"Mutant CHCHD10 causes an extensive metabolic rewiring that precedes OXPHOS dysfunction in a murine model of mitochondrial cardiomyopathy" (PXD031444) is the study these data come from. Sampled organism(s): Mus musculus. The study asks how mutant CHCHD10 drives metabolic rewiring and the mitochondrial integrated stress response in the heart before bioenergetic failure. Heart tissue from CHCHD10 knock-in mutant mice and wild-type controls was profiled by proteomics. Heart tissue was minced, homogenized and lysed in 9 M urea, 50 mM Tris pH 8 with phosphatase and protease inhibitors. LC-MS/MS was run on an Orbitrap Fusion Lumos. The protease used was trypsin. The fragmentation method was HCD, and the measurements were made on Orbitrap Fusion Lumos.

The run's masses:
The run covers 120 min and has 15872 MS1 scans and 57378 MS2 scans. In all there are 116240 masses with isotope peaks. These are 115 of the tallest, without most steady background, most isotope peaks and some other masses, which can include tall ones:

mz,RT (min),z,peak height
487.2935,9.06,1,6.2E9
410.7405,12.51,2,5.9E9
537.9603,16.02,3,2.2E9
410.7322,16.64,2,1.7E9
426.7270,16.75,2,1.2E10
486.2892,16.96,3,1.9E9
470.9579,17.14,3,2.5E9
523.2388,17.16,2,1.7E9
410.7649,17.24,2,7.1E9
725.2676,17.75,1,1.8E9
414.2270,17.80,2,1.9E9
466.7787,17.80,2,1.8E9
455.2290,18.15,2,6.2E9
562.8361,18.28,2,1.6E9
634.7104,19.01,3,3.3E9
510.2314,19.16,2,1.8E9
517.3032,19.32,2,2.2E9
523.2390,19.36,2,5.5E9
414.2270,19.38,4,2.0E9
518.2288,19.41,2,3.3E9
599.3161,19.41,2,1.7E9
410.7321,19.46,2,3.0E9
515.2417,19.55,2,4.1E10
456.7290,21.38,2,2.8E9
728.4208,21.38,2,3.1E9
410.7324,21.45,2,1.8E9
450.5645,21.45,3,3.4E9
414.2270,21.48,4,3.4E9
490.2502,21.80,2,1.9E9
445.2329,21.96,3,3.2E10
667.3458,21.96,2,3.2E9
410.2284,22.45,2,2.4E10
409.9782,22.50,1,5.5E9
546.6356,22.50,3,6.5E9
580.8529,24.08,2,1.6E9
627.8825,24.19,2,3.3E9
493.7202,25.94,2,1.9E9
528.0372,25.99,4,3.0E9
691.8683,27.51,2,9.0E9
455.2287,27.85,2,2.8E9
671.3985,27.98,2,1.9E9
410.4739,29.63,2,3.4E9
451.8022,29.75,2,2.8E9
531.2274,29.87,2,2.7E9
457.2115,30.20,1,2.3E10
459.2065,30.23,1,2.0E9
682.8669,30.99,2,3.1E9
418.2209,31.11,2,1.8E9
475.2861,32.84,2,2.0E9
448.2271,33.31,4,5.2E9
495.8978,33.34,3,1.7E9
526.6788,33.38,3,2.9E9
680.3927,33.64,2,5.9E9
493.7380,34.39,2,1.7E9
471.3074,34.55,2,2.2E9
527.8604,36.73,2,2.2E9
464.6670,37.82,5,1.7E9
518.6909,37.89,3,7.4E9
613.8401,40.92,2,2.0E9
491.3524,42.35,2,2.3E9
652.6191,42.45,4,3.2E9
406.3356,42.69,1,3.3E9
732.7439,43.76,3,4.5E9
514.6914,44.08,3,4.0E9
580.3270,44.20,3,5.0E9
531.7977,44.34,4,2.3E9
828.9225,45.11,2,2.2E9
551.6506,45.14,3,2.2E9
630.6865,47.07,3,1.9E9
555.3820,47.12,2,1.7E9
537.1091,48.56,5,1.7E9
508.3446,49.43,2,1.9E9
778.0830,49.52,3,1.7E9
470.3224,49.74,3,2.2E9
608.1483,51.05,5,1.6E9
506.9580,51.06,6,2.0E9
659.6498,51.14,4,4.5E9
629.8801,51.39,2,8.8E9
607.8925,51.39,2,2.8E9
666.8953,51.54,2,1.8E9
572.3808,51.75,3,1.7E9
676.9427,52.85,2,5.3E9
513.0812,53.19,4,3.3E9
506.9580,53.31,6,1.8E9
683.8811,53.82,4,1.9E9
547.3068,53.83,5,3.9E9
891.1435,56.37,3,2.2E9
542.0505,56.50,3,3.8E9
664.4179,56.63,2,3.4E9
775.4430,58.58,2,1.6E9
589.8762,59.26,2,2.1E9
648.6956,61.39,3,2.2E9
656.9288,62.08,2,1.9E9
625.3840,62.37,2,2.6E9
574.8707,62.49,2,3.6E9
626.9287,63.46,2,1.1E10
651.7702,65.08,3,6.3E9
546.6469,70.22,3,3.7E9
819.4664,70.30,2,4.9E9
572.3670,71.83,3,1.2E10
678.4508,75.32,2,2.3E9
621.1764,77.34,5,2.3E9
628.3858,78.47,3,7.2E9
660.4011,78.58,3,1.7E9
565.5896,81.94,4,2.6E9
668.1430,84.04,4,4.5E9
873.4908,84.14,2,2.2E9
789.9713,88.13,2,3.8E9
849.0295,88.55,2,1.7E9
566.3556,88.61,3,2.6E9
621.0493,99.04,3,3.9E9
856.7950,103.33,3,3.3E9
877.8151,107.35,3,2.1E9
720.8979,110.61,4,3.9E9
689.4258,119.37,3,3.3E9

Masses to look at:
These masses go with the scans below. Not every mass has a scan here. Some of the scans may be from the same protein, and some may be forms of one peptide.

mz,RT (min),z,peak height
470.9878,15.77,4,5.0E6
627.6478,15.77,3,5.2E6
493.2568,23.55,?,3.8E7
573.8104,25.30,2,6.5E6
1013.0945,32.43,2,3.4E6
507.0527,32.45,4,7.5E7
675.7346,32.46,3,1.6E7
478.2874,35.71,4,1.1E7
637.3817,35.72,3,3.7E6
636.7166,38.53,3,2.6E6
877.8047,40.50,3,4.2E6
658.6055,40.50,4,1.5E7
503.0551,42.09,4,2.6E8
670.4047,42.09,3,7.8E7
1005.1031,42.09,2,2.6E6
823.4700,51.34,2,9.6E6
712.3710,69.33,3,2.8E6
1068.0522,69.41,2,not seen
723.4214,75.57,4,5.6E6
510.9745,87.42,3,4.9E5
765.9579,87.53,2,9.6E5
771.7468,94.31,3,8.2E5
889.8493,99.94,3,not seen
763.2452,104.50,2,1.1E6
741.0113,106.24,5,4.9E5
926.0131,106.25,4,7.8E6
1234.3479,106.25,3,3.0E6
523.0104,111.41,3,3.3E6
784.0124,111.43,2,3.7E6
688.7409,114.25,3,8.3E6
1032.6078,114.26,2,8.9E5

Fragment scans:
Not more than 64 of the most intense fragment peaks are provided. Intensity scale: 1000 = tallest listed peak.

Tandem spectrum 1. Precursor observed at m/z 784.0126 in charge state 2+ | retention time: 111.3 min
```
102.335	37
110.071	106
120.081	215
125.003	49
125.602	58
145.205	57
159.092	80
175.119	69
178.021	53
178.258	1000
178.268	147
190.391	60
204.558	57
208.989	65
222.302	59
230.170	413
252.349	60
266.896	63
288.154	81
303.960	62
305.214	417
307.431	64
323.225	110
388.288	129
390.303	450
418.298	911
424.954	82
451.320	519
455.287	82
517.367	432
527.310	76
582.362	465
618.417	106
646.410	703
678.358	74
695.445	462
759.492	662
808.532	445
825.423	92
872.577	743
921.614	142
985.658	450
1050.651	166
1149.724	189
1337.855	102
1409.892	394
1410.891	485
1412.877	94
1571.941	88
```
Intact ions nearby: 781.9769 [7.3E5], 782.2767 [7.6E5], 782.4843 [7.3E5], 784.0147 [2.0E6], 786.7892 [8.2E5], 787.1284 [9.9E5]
Top hit: [TMTpro]-IVEILLMK[TMTpro] [confident, 99%]
From: RNA binding motif protein, X-linked-like-1 (Rbmxl1, Q91VM5)
Matched peaks:
ion	m/z
tag ion	305.214
a1	390.303
b1	418.298
y1	451.320
int. VEIL	455.287
b2	517.367
y2	582.362
a3	618.417
b3	646.410
y3	695.445
b4	759.492
y4	808.532
b5	872.577
y5	921.614
b6	985.658
y6	1050.651
y7	1149.724

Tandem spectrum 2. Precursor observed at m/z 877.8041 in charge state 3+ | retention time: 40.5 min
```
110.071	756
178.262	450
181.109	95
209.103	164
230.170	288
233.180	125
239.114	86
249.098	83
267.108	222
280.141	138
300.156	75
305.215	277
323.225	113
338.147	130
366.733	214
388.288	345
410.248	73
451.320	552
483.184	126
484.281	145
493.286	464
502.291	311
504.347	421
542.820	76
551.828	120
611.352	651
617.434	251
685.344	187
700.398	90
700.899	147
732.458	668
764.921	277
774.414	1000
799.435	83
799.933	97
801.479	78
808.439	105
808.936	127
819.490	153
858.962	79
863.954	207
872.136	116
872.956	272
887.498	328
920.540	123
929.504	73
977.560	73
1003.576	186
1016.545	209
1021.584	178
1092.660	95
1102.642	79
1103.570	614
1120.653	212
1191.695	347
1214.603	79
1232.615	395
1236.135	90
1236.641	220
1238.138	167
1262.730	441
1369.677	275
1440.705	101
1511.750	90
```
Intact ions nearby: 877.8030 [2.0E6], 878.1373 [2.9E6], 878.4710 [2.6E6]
Top hit: K[TMTpro]ALDSTTVAAHESEIYC[Carbamidomethyl]K[TMTpro] [fairly confident, 90%]; or [TMTpro]-KALDSTTVAAHESEIYC[Carbamidomethyl]K[TMTpro] [doubtful, 5%]
The fragments leave the site open.
From: Cysteine and glycine-rich protein 3 (Csrp3, P50462)
Matched peaks under the best match:
ion	m/z
immonium H	110.071
int. AH-CO	181.109
int. AH	209.103
int. HE-CO	239.114
int. HE-H2O	249.098
int. HE	267.108
int. AAH	280.141
int. ALD	300.156
tag ion	305.215
int. AHE	338.147
b4²⁺	366.733
b5²⁺	410.248
y1	451.320
int. HESE	483.184
b7-H2O²⁺	502.291
b2	504.347
b8-H2O²⁺	551.828
y2	611.352
b3	617.434
y8²⁺	685.344
b11²⁺	700.398
b11²⁺ M+1	700.899
b4	732.458
b12²⁺	764.921
y3	774.414
b13-H2O²⁺	799.435
b13-H2O²⁺ M+1	799.933
b5-H2O	801.479
b13²⁺	808.439
b13²⁺ M+1	808.936
b5	819.490
b14-H2O²⁺	863.954
precursor-NH3³⁺	872.136
b14²⁺	872.956
y4	887.498
b6	920.540
b15²⁺	929.504
b7-H2O	1003.576
y5	1016.545
b7	1021.584
a8	1092.660
b8-H2O	1102.642
y6	1103.570
b8	1120.653
b9	1191.695
y7-H2O	1214.603
y7	1232.615
b10	1262.730
y8	1369.677
y9	1440.705
y10	1511.750

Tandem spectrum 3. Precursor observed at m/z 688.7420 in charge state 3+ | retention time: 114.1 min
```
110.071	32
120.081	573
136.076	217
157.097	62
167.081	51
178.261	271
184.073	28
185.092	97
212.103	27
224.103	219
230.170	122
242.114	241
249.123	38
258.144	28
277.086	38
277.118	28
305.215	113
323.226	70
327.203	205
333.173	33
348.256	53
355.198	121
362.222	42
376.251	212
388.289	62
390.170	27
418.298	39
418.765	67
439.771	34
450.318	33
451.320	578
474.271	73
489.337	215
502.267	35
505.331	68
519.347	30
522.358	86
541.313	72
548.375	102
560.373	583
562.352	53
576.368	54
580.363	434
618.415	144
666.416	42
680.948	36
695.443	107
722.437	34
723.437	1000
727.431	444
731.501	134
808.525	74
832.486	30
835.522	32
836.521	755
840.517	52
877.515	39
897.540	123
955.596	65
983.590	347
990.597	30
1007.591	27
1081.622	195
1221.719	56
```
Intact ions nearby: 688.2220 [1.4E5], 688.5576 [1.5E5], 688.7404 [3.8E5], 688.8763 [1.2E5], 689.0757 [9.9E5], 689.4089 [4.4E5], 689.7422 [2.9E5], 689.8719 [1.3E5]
Top hit: [TMTpro]-AIAYLFPSGLFEK[TMTpro] [confident, 99%]
From: Small ribosomal subunit protein uS9m (Mrps9, Q9D7N3)
Matched peaks:
ion	m/z
immonium F	120.081
immonium Y	136.076
int. PS-CO	157.097
int. PS-H2O	167.081
int. PS	185.092
int. PSG-H2O	224.103
int. PSG	242.114
int. FE-CO	249.123
int. SGL	258.144
int. FE	277.118
tag ion	305.215
a1	348.256
int. PSGL	355.198
b1	376.251
y1	451.320
b2	489.337
int. PSGLF	502.267
y7²⁺	541.313
b3	560.373
y2-H2O	562.352
y2	580.363
a4	695.443
b4	723.437
y3	727.431
a5	808.525
b5	836.521
y4	840.517
y5	897.540
a6	955.596
b6	983.590
y7	1081.622

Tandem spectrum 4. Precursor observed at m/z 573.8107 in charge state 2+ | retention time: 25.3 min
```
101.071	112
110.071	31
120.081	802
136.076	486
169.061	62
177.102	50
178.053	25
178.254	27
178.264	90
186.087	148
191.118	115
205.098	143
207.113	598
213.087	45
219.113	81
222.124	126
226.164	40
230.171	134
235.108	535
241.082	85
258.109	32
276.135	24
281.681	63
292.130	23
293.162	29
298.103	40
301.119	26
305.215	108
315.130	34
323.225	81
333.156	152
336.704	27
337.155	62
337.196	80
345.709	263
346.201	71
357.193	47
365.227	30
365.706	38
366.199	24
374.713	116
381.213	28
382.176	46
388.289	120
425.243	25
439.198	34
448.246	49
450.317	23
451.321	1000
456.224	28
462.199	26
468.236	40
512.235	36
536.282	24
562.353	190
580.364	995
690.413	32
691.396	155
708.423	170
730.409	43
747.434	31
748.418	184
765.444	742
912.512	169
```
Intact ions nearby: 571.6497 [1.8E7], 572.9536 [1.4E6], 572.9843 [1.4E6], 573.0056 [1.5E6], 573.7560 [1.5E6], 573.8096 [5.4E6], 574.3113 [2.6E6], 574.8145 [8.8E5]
Top hit: YAFGQEK[TMTpro] [confident, 98%]
From: NADH dehydrogenase [ubiquinone] 1 alpha subcomplex subunit 2 (Ndufa2, Q9CQ75)
Matched peaks:
ion	m/z
immonium Q	101.071
immonium F	120.081
immonium Y	136.076
int. FG-CO	177.102
int. GQ	186.087
int. AF-CO	191.118
int. FG	205.098
a2	207.113
int. AF	219.113
b2	235.108
int. QE	258.109
int. AFG	276.135
tag ion	305.215
int. GQE	315.130
int. FGQ	333.156
y4-NH3²⁺	374.713
b3	382.176
b4	439.198
y5-NH3²⁺	448.246
y1	451.321
int. FGQE	462.199
y2-H2O	562.353
y2	580.364
y3-H2O	690.413
y3-NH3	691.396
y3	708.423
y4-H2O	747.434
y4-NH3	748.418
y4	765.444
y5	912.512

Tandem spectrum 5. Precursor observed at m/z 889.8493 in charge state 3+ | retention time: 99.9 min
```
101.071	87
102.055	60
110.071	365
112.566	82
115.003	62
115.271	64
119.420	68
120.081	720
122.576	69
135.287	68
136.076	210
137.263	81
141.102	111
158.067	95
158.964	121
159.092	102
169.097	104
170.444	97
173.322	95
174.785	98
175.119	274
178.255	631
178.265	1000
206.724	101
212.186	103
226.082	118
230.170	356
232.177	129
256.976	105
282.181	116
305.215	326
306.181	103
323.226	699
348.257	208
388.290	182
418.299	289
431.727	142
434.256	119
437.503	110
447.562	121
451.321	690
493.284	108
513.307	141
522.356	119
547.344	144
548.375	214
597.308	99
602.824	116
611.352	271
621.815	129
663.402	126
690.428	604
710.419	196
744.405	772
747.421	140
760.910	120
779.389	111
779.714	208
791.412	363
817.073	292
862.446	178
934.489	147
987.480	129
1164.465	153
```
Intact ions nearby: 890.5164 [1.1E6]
Top hit: none found

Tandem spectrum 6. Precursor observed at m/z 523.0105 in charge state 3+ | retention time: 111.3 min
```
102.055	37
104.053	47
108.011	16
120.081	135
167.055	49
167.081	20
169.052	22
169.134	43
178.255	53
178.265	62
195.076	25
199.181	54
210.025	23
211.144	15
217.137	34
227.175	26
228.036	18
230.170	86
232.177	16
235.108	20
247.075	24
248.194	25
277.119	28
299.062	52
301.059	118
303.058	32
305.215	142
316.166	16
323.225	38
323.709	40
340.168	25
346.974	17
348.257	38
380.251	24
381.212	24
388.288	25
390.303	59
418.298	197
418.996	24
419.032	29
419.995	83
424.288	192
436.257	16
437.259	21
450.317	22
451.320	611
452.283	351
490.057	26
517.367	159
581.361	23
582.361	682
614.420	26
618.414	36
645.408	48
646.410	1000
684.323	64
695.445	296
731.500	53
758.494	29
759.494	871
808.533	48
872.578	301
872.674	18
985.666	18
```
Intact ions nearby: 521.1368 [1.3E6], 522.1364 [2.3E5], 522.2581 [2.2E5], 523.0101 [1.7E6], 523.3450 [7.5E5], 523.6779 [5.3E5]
The same neutral mass as scan 1, at another charge and at about the same time. Recurring here: that scan's b3, b4, b5, b6, y1, y2, y3 and y4.
Top hit: [TMTpro]-IVEILLMK[TMTpro] [confident, 99%]
From: RNA binding motif protein, X-linked-like-1 (Rbmxl1, Q91VM5)
Matched peaks:
ion	m/z
immonium E	102.055
immonium M	104.053
int. IL-CO	199.181
int. IL	227.175
tag ion	305.215
a1	390.303
b1	418.298
y1	451.320
b2	517.367
y2	582.361
a3	618.414
b3	646.410
y3	695.445
a4	731.500
b4	759.494
y4	808.533
b5	872.578
b6	985.666

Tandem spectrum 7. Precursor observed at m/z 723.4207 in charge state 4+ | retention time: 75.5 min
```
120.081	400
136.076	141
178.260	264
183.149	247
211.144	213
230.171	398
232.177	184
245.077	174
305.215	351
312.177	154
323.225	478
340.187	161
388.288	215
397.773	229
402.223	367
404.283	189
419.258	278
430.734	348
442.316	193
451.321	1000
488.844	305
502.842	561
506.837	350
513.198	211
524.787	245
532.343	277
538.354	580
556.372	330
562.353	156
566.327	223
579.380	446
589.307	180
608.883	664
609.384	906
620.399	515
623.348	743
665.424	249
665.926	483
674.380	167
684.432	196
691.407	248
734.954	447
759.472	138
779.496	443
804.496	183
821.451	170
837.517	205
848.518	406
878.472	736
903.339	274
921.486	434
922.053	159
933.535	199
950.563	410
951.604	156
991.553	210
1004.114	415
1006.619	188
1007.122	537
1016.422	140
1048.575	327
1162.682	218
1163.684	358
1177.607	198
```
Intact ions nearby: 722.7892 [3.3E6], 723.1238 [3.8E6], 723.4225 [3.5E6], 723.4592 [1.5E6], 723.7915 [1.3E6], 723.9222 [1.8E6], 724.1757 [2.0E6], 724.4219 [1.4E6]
Top hit: [TMTpro]-NFGPTGIGFGGLTQQVEK[TMTpro]K[TMTpro] [confident, 99%]
From: Cysteine and glycine-rich protein 3 (Csrp3, P50462)
Matched peaks:
ion	m/z
immonium F	120.081
tag ion	305.215
b1	419.258
y2²⁺	442.316
y1	451.321
y3²⁺	506.837
y4²⁺	556.372
b2	566.327
y5²⁺	620.399
b3	623.348
y6²⁺	684.432
y7²⁺	734.954
b5	821.451
y10²⁺	848.518
b6	878.472
y11²⁺	922.053
y12²⁺	950.563
b7	991.553
b8	1048.575

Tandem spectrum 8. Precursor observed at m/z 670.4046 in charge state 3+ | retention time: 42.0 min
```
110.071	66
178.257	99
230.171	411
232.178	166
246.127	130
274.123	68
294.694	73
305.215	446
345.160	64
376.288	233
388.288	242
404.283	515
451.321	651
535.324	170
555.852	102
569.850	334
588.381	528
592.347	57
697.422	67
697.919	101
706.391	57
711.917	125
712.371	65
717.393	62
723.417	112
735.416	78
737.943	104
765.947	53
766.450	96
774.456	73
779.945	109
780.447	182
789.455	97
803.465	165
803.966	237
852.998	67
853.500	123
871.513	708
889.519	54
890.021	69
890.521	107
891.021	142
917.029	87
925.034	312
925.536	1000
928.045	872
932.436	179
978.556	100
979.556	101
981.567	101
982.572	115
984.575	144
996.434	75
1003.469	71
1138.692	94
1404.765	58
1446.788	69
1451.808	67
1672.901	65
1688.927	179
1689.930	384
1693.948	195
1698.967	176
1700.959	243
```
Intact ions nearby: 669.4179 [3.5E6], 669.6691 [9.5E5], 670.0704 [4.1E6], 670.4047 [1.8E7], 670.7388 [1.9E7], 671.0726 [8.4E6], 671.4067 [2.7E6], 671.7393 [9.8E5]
Top hit: [TMTpro]-VMGGGK[TMTpro]PWHK[TMTpro] [confident, 99%]
From: Cysteine and glycine-rich protein 3 (Csrp3, P50462)
Matched peaks:
ion	m/z
immonium H	110.071
y2²⁺	294.694
tag ion	305.215
a1	376.288
b1	404.283
y1	451.321
b2	535.324
b6²⁺	569.850
y2	588.381
b3	592.347
b5	706.391
y8²⁺	737.943
y3	774.456
b9²⁺	779.945
b9²⁺ M+1	780.447
y9²⁺	803.465
y9²⁺ M+1	803.966
y4-H2O	853.500
y4	871.513
b6	1138.692

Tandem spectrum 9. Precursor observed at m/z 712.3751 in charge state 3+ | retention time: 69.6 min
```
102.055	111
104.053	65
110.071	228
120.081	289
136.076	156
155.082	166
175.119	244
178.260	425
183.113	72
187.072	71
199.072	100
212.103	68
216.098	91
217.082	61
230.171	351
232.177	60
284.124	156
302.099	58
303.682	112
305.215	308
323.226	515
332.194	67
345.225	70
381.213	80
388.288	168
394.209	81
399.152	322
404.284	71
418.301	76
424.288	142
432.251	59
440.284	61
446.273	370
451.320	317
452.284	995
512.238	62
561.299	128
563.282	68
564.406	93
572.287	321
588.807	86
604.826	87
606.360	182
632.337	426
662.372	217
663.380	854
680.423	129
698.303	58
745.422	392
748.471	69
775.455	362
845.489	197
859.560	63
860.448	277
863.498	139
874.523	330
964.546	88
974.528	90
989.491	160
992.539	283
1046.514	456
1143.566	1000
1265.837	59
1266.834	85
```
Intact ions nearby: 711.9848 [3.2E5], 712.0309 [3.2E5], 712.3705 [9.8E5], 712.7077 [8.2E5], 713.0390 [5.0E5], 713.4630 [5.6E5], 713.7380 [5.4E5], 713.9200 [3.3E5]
Top hit: [TMTpro]-FPGGLSEPGEDIADTAVR [fairly confident, 90%]
From: Nucleoside diphosphate-linked moiety X motif 6 (Nudt6, Q8CH40)
Matched peaks:
ion	m/z
immonium E	102.055
immonium F	120.081
int. PG	155.082
y1	175.119
int. GE	187.072
int. SE-H2O	199.072
int. PGG	212.103
int. SE	217.082
int. EPG	284.124
int. GED	302.099
tag ion	305.215
y3	345.225
int. PGED	399.152
a1	424.288
y4	446.273
b1	452.284
int. PGEDI	512.238
y5	561.299
y11-H2O²⁺	563.282
y11²⁺	572.287
b3	606.360
y6	632.337
b4	663.380
y7	745.422
b6-H2O	845.489
y8	860.448
b6	863.498
a7	964.546
b7-H2O	974.528
y9	989.491
b7	992.539
y10	1046.514
y11	1143.566

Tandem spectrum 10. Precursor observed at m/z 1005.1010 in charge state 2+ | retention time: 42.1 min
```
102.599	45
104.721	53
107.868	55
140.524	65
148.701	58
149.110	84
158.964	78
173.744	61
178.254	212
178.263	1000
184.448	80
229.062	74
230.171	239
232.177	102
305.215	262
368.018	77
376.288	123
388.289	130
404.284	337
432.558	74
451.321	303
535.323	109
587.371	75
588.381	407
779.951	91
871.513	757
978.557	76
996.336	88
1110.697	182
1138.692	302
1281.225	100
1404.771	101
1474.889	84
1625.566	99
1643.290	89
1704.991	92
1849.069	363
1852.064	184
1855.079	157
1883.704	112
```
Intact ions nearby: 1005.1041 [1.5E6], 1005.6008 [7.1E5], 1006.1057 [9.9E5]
The same neutral mass as scan 8, in a different charge state and at about the same time. Shared peaks include that scan's b1, b2, b6, b9²⁺, y1, y2 and y4.
Top hit: [TMTpro]-VMGGGK[TMTpro]PWHK[TMTpro] [confident, 99%]
From: Cysteine and glycine-rich protein 3 (Csrp3, P50462)
Matched peaks:
ion	m/z
tag ion	305.215
a1	376.288
b1	404.284
y1	451.321
b2	535.323
y2	588.381
b9²⁺	779.951
y4	871.513
a6	1110.697
b6	1138.692
y8	1474.889

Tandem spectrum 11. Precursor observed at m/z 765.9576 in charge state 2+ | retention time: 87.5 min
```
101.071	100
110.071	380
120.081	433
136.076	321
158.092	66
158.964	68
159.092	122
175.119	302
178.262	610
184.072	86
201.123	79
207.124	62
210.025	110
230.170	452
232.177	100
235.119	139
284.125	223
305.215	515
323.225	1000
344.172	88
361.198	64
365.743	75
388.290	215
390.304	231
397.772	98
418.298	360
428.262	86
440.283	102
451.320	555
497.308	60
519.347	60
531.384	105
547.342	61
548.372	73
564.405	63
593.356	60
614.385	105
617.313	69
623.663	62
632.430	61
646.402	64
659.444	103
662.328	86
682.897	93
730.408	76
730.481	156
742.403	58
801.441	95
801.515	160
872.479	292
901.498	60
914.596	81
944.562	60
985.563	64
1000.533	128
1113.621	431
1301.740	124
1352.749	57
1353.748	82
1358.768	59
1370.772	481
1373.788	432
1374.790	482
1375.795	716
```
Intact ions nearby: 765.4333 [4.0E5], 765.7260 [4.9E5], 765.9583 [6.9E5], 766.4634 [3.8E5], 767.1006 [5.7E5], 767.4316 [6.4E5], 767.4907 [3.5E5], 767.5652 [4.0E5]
Top hit: [TMTpro]-LLQAAIQQWR [confident, 99%]
From: Nucleoside diphosphate-linked moiety X motif 6 (Nudt6, Q8CH40)
Matched peaks:
ion	m/z
immonium Q	101.071
y1-NH3	158.092
immonium W	159.092
y1	175.119
tag ion	305.215
y2-NH3	344.172
y2	361.198
a1	390.304
b1	418.298
b2	531.384
y4	617.313
b3	659.444
y5	730.408
b4	730.481
y6	801.441
b5	801.515
y7	872.479
b6	914.596
y8	1000.533
y9	1113.621

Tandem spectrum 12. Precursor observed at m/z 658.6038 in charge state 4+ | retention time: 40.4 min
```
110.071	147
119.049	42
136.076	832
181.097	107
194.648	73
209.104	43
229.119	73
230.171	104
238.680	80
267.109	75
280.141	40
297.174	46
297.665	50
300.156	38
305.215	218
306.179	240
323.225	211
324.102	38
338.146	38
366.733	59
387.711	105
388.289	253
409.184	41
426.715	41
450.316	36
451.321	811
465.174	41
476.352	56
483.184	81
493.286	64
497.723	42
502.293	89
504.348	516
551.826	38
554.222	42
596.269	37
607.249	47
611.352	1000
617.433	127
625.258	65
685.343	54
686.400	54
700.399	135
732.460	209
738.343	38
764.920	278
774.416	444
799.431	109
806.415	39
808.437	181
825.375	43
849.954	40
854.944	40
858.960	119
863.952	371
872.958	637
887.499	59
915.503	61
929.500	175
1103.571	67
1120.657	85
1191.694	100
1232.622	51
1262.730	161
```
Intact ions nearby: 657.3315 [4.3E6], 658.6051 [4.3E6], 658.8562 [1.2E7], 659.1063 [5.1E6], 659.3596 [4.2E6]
Same neutral mass as scan 2, in a different charge state and at about the same time. Recurring here: that scan's b15²⁺, y1, y2, y3, y4, y6, y7 and y8²⁺.
Top hit: K[TMTpro]ALDSTTVAAHESEIYC[Carbamidomethyl]K[TMTpro] [fairly confident, 85%]; or [TMTpro]-KALDSTTVAAHESEIYC[Carbamidomethyl]K[TMTpro] [doubtful, 15%]
The fragments leave the site open.
From: Cysteine and glycine-rich protein 3 (Csrp3, P50462)
Matched peaks under the best match:
ion	m/z
immonium H	110.071
immonium Y	136.076
int. AH	209.104
int. LD	229.119
int. HE	267.109
int. AAH	280.141
y2-NH3²⁺	297.665
int. ALD	300.156
tag ion	305.215
y2²⁺	306.179
int. YC[Carbamidomethyl]	324.102
int. AHE	338.146
b4²⁺	366.733
y3²⁺	387.711
int. AAHE	409.184
y1	451.321
a2	476.352
int. HESE	483.184
b7-H2O²⁺	502.293
b2	504.348
b8-H2O²⁺	551.826
y2	611.352
b3	617.433
y8²⁺	685.343
b11²⁺	700.399
b4	732.460
b12²⁺	764.920
y3	774.416
b13-H2O²⁺	799.431
b13²⁺	808.437
b14-H2O²⁺	863.952
b14²⁺	872.958
y4	887.499
b15²⁺	929.500
y6	1103.571
b8	1120.657
b9	1191.694
y7	1232.622
b10	1262.730

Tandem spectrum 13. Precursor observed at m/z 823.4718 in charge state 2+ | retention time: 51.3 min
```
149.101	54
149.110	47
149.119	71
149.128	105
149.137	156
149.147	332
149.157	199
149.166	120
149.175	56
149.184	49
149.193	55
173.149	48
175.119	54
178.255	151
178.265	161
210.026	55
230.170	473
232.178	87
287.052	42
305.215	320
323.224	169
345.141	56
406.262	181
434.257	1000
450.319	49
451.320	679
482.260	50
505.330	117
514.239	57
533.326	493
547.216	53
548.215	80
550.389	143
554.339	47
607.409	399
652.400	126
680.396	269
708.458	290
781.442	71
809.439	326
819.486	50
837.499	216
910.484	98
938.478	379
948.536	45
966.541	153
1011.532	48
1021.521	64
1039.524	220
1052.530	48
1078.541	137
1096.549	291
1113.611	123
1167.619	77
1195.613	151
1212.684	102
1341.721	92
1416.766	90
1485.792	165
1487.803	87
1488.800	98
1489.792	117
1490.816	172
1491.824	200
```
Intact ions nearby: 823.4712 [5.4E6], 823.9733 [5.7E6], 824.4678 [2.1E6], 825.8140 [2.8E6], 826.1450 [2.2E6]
Top hit: [TMTpro]-EVFEETGVK[TMTpro] [confident, 99%]
From: Nucleoside diphosphate-linked moiety X motif 6 (Nudt6, Q8CH40)
Matched peaks:
ion	m/z
tag ion	305.215
a1	406.262
b1	434.257
y1	451.320
a2	505.330
b2	533.326
y2	550.389
y3	607.409
a3	652.400
b3	680.396
y4	708.458
a4	781.442
b4	809.439
y5-H2O	819.486
y5	837.499
a5	910.484
b5	938.478
y6-H2O	948.536
y6	966.541
a6	1011.532
b6-H2O	1021.521
b6	1039.524
b7-H2O	1078.541
b7	1096.549
y7	1113.611
a8	1167.619
b8	1195.613
y8	1212.684

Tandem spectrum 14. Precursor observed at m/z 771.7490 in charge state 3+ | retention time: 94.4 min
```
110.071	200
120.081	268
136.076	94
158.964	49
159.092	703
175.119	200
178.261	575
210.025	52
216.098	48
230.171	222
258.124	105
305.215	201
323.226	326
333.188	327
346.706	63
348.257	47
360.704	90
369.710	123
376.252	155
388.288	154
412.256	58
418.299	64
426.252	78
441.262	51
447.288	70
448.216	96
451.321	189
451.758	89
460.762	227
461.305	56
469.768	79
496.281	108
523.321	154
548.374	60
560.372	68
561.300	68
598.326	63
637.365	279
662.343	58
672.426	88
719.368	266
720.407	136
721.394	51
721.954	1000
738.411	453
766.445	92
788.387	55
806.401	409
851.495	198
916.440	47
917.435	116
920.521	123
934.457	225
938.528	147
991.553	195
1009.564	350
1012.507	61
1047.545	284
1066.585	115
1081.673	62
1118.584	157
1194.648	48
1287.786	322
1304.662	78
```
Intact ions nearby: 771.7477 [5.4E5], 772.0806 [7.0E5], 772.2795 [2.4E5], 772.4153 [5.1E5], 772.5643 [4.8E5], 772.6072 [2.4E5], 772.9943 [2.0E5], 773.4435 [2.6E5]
Top hit: [TMTpro]-AFNTISAWALQSGTLDASR [confident, 99%]
From: Metalloreductase STEAP4 (Steap4, Q923B6)
Matched peaks:
ion	m/z
immonium F	120.081
immonium W	159.092
y1	175.119
y4-NH3²⁺	216.098
int. AW	258.124
tag ion	305.215
y3	333.188
a1	348.257
b1	376.252
y4	448.216
b2	523.321
y5	561.300
b3	637.365
y6	662.343
y7	719.368
b4-H2O	720.407
b4	738.411
y8-H2O	788.387
y8	806.401
b5	851.495
y9-NH3	917.435
b6-H2O	920.521
y9	934.457
b6	938.528
b7-H2O	991.553
b7	1009.564
y10	1047.545
y11	1118.584
y12	1304.662

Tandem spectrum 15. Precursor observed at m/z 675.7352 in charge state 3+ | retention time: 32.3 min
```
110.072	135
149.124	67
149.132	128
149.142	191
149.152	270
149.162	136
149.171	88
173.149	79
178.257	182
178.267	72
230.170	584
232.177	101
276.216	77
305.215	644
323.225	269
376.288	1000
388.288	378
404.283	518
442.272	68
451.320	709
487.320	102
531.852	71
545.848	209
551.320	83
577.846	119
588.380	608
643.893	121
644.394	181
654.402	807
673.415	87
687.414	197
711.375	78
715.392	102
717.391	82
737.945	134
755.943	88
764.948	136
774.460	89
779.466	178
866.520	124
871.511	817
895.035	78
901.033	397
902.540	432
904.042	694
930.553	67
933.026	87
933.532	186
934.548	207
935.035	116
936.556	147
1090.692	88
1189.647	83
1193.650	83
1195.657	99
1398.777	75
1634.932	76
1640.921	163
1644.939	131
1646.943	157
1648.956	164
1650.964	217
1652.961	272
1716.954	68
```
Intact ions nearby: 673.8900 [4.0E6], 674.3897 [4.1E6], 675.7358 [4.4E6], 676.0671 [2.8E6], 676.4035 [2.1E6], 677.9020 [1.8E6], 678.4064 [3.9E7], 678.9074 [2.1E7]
Compared with scan 8, the neutral mass is about 15.99 Da heavier. Shared peaks include that scan's b1, y1, y2, y3, y4 and y8²⁺. Shifted by that mass, divided by the ion's charge: scan 8's b2 to 551.320, b6²⁺ to 577.846.
Top hit: [TMTpro]-VM[Oxidation]GGGK[TMTpro]PWHK[TMTpro] [confident, 99%]
From: Cysteine and glycine-rich protein 3 (Csrp3, P50462)
Matched peaks:
ion	m/z
immonium H	110.072
tag ion	305.215
a1	376.288
b1	404.283
y1	451.320
b2-CH4SO	487.320
b2	551.320
b6²⁺	577.846
y2	588.380
y5-NH3²⁺	643.893
y5-NH3²⁺ M+1	644.394
precursor-CH4SO³⁺	654.402
y8²⁺	737.945
y3	774.460
y4	871.511
b6-CH4SO	1090.692

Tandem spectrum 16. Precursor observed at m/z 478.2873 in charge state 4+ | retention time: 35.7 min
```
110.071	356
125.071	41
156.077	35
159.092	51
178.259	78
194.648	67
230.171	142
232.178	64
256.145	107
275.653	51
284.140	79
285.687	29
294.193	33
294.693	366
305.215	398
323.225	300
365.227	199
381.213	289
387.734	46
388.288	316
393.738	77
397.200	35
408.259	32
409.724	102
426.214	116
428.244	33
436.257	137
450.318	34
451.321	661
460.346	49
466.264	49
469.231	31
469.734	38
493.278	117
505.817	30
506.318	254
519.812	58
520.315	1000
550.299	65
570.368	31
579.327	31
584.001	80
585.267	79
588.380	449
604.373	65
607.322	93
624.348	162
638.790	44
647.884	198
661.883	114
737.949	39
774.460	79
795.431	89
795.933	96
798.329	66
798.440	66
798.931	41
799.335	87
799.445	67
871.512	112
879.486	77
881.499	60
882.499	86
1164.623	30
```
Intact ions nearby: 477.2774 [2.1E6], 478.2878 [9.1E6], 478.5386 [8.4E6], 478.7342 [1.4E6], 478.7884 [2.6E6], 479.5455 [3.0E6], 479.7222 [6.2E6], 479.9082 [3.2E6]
Against scan 10, the neutral mass is about 99.07 Da lighter. Shared peaks include that scan's y1, y2 and y4. Shifted by that mass: scan 10's b2 to 436.257 (b1 here).
Top hit: [TMTpro]-MGGGK[TMTpro]PWHK[TMTpro] [confident, 99%]
From: Cysteine and glycine-rich protein 3 (Csrp3, P50462)
Matched peaks:
ion	m/z
immonium H	110.071
immonium W	159.092
int. PW-CO	256.145
int. PW	284.140
y2²⁺	294.693
tag ion	305.215
y3²⁺	387.734
a1	408.259
b1	436.257
y1	451.321
b2	493.278
b5²⁺	520.315
b3	550.299
y2-H2O	570.368
a4	579.327
y2	588.380
int. GGGK[TMTpro]	604.373
b4	607.322
b7²⁺	661.883
y8²⁺	737.949
y3	774.460
y4	871.512

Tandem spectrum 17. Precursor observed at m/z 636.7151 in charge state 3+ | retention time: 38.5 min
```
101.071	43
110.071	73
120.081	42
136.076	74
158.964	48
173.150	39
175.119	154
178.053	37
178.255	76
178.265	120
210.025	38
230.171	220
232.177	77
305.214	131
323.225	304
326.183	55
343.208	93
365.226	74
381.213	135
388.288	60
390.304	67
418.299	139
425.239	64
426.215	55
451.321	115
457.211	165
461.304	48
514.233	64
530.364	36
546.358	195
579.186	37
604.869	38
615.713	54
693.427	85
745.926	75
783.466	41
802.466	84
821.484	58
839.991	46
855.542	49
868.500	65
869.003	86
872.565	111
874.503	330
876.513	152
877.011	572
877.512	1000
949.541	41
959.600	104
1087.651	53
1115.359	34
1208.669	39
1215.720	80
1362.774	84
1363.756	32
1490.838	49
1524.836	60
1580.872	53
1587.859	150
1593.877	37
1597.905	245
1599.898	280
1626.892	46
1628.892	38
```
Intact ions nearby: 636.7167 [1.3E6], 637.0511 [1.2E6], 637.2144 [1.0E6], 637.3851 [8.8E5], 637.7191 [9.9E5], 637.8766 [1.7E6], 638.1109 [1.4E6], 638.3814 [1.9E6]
Top hit: [TMTpro]-LQFQQSPK[TMTpro]PAR [confident, 99%]
From: Cysteine and glycine-rich protein 3 (Csrp3, P50462)
Matched peaks:
ion	m/z
immonium Q	101.071
immonium F	120.081
y1	175.119
tag ion	305.214
y3-NH3	326.183
y3	343.208
a1	390.304
b1	418.299
b2	546.358
b3	693.427
y10²⁺	745.926
b8²⁺	783.466
b4	821.484
y5-NH3	855.542
y5	872.565
b5	949.541
y6	959.600
y7	1087.651
y8	1215.720
y9	1362.774
y10	1490.838

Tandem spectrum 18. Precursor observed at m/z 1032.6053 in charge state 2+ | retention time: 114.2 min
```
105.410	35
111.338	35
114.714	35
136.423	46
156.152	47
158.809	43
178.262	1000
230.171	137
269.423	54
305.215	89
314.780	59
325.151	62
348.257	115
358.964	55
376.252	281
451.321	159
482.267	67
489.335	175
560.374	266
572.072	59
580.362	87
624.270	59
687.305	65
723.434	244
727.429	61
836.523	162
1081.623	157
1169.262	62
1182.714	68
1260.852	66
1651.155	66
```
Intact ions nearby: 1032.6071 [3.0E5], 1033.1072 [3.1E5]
Same neutral mass as scan 3, at another charge and at about the same time. Shared peaks include that scan's b2, b3, b4, b5, y1, y2, y3 and y7.
Top hit: [TMTpro]-AIAYLFPSGLFEK[TMTpro] [confident, 99%]
From: Small ribosomal subunit protein uS9m (Mrps9, Q9D7N3)
Matched peaks:
ion	m/z
tag ion	305.215
a1	348.257
b1	376.252
y1	451.321
b2	489.335
b3	560.374
y2	580.362
b4	723.434
y3	727.429
b5	836.523
y7	1081.623

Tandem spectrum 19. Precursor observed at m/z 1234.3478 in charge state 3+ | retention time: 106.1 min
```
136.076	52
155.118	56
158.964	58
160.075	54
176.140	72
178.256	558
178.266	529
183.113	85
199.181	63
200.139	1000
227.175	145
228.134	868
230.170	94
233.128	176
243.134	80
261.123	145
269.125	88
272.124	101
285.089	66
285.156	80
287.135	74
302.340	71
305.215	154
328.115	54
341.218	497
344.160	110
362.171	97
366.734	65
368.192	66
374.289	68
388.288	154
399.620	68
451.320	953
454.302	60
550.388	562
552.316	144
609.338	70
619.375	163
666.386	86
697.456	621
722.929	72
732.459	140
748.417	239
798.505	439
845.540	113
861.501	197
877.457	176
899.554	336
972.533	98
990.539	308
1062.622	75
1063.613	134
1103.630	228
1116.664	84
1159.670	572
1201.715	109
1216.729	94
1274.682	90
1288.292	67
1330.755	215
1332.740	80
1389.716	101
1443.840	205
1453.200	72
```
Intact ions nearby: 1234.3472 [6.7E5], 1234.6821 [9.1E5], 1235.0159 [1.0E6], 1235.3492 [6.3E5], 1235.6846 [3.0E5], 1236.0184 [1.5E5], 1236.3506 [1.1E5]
Top hit: NIILEEGK[TMTpro]EILVGDVGQTVDDPYTTFVK[TMTpro] [confident, 99%]
From: Cofilin-1 (Cfl1, P18760)
Matched peaks:
ion	m/z
immonium Y	136.076
int. II-CO	199.181
a2	200.139
int. II	227.175
b2	228.134
int. PY-CO	233.128
int. LE	243.134
int. PY	261.123
int. GQT-H2O	269.125
int. VGD	272.124
int. VGQ	285.156
int. GQT	287.135
tag ion	305.215
int. DDP	328.115
b3	341.218
int. PYT-H2O	344.160
int. PYT	362.171
y1	451.320
b4	454.302
y2	550.388
int. EGK[TMTpro]	619.375
y3	697.456
int. GK[TMTpro]EI	732.459
int. EEGK[TMTpro]	748.417
y4	798.505
y5	899.554
y6	1062.622
y7	1159.670
b8	1201.715
b9	1330.755
y9	1389.716
b10	1443.840

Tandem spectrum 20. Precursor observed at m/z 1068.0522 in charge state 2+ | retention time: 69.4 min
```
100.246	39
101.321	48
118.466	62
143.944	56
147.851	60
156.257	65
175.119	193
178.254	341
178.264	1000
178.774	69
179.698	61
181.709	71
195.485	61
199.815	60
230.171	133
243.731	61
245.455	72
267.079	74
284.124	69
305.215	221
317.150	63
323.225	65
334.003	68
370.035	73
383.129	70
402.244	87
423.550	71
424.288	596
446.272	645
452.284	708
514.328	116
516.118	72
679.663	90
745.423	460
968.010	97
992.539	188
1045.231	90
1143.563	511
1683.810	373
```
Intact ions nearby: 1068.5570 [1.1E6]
The same neutral mass as scan 9, in a different charge state and at about the same time. The peaks in common include that scan's b1, b7, y1, y4, y7 and y11.
Top hit: [TMTpro]-FPGGLSEPGEDIADTAVR [fairly confident, 90%]
From: Nucleoside diphosphate-linked moiety X motif 6 (Nudt6, Q8CH40)
Matched peaks:
ion	m/z
y1	175.119
int. EPG	284.124
tag ion	305.215
a1	424.288
y4	446.272
b1	452.284
y7	745.423
b7	992.539
y11	1143.563
y17	1683.810

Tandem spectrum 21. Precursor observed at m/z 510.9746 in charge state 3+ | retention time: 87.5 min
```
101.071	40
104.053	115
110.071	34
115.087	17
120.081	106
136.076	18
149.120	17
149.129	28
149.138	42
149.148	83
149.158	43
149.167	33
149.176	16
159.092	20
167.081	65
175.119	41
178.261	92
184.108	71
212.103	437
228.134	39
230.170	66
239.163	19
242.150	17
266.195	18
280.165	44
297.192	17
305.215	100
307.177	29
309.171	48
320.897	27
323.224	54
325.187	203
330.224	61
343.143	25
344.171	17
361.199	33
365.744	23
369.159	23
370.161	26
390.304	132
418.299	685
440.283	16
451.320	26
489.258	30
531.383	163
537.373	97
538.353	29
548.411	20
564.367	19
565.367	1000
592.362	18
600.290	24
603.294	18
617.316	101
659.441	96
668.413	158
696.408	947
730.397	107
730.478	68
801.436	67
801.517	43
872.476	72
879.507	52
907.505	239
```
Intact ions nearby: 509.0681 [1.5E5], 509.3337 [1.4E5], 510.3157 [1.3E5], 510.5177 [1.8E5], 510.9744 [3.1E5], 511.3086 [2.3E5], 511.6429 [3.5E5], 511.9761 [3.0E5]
Same neutral mass as scan 11, at another charge and at about the same time. Shared peaks include that scan's b4, b5, y1, y2, y4, y5, y6 and y7.
Top hit: [TMTpro]-LLQAAIQQWR [confident, 99%]
From: Nucleoside diphosphate-linked moiety X motif 6 (Nudt6, Q8CH40)
Matched peaks:
ion	m/z
immonium Q	101.071
immonium W	159.092
y1	175.119
tag ion	305.215
y2-NH3	344.171
y2	361.199
a1	390.304
b1	418.299
y3	489.258
b2	531.383
y4-NH3	600.290
y4	617.316
b3	659.441
y5	730.397
b4	730.478
y6	801.436
b5	801.517
y7	872.476

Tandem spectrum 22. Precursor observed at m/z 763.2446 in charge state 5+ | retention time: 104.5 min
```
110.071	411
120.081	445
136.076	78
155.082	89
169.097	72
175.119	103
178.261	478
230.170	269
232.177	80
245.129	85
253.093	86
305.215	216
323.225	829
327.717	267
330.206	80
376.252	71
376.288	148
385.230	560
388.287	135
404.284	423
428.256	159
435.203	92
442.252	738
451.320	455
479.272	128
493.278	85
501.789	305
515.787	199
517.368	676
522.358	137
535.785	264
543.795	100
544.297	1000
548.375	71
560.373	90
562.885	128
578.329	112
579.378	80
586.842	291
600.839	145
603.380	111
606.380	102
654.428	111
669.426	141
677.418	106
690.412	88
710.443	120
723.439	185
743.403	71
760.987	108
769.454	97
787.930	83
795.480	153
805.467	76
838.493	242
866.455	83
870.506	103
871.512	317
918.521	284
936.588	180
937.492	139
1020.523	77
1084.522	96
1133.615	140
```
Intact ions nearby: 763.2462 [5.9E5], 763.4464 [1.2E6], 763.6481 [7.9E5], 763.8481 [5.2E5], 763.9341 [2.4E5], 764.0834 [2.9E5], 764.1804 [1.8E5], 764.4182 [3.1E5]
Top hit: not identified

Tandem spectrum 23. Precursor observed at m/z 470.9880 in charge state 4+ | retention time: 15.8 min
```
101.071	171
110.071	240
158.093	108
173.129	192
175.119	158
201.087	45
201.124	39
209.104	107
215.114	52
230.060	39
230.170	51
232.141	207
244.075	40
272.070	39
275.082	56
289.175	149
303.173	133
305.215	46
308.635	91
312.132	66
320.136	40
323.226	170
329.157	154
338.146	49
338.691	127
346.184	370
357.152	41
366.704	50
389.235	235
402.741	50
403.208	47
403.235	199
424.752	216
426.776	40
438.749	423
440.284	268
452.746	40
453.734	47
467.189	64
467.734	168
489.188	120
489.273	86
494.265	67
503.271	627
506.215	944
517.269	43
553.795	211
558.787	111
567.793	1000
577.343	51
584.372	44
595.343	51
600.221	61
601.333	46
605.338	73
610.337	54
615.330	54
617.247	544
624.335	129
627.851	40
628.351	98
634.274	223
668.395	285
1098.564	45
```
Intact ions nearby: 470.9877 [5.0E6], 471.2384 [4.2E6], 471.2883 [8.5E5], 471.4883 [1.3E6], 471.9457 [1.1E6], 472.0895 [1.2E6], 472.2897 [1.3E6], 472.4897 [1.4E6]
Top hit: [TMTpro]-TVYHAEEIQC[Carbamidomethyl]NGR [confident, 99%]
From: Cysteine and glycine-rich protein 3 (Csrp3, P50462)
Matched peaks:
ion	m/z
immonium Q	101.071
immonium H	110.071
y1-NH3	158.093
y1	175.119
int. AE	201.087
int. HA	209.104
y2-NH3	215.114
y2	232.141
int. C[Carbamidomethyl]N	275.082
tag ion	305.215
int. HAE-H2O	320.136
y3-NH3	329.157
int. HAE	338.146
y3	346.184
b4²⁺	403.235
b5²⁺	438.749
int. HAEE	467.189
y4-NH3	489.188
b6-H2O²⁺	494.265
b6²⁺	503.271
y4	506.215
b7-H2O²⁺	558.787
b7²⁺	567.793
b8-H2O²⁺	615.330
y5-NH3	617.247
b8²⁺	624.335
y5	634.274
b3	668.395

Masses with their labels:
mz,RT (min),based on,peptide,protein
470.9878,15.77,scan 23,[TMTpro]-TVYHAEEIQC[Carbamidomethyl]NGR,Csrp3
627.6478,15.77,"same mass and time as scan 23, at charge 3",[TMTpro]-TVYHAEEIQC[Carbamidomethyl]NGR,Csrp3
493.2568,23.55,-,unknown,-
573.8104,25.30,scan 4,YAFGQEK[TMTpro],Ndufa2
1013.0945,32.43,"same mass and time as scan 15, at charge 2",[TMTpro]-VM[Oxidation]GGGK[TMTpro]PWHK[TMTpro],Csrp3
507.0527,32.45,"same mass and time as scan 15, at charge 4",[TMTpro]-VM[Oxidation]GGGK[TMTpro]PWHK[TMTpro],Csrp3
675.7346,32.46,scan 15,[TMTpro]-VM[Oxidation]GGGK[TMTpro]PWHK[TMTpro],Csrp3
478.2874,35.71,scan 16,[TMTpro]-MGGGK[TMTpro]PWHK[TMTpro],Csrp3
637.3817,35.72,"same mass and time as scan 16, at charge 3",[TMTpro]-MGGGK[TMTpro]PWHK[TMTpro],Csrp3
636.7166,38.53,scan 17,[TMTpro]-LQFQQSPK[TMTpro]PAR,Csrp3
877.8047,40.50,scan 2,K[TMTpro]ALDSTTVAAHESEIYC[Carbamidomethyl]K[TMTpro] (site uncertain),Csrp3
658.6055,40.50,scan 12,K[TMTpro]ALDSTTVAAHESEIYC[Carbamidomethyl]K[TMTpro] (site uncertain),Csrp3
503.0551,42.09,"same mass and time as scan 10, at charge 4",[TMTpro]-VMGGGK[TMTpro]PWHK[TMTpro],Csrp3
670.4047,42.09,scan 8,[TMTpro]-VMGGGK[TMTpro]PWHK[TMTpro],Csrp3
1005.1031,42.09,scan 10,[TMTpro]-VMGGGK[TMTpro]PWHK[TMTpro],Csrp3
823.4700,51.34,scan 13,[TMTpro]-EVFEETGVK[TMTpro],Nudt6
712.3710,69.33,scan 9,[TMTpro]-FPGGLSEPGEDIADTAVR,Nudt6
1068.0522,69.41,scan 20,[TMTpro]-FPGGLSEPGEDIADTAVR,Nudt6
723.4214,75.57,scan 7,[TMTpro]-NFGPTGIGFGGLTQQVEK[TMTpro]K[TMTpro],Csrp3
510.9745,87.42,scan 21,[TMTpro]-LLQAAIQQWR,Nudt6
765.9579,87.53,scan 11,[TMTpro]-LLQAAIQQWR,Nudt6
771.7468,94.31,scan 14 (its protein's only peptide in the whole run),[TMTpro]-AFNTISAWALQSGTLDASR,Steap4 (rests on one peptide)
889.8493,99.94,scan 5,unknown,-
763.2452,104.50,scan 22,unknown,-
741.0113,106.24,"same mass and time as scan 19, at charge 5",NIILEEGK[TMTpro]EILVGDVGQTVDDPYTTFVK[TMTpro],Cfl1
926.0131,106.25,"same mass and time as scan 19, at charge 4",NIILEEGK[TMTpro]EILVGDVGQTVDDPYTTFVK[TMTpro],Cfl1
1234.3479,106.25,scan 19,NIILEEGK[TMTpro]EILVGDVGQTVDDPYTTFVK[TMTpro],Cfl1
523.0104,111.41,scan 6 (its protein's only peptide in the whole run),[TMTpro]-IVEILLMK[TMTpro],Rbmxl1 (rests on one peptide)
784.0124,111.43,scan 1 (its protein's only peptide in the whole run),[TMTpro]-IVEILLMK[TMTpro],Rbmxl1 (rests on one peptide)
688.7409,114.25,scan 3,[TMTpro]-AIAYLFPSGLFEK[TMTpro],Mrps9
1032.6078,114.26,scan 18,[TMTpro]-AIAYLFPSGLFEK[TMTpro],Mrps9

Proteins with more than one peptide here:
- Scans 2, 7, 8, 10, 12, 15, 16, 17 and 23: 6 peptides of Cysteine and glycine-rich protein 3 (Csrp3, P50462). These scans cover residues 16-28, 42-59, 90-100, 133-142 and 175-193 of its 194 residues.
- Scans 9, 11, 13, 20 and 21: 3 peptides of Nucleoside diphosphate-linked moiety X motif 6 (Nudt6, Q8CH40). These scans cover residues 74-83 and 170-196 of its 313 residues.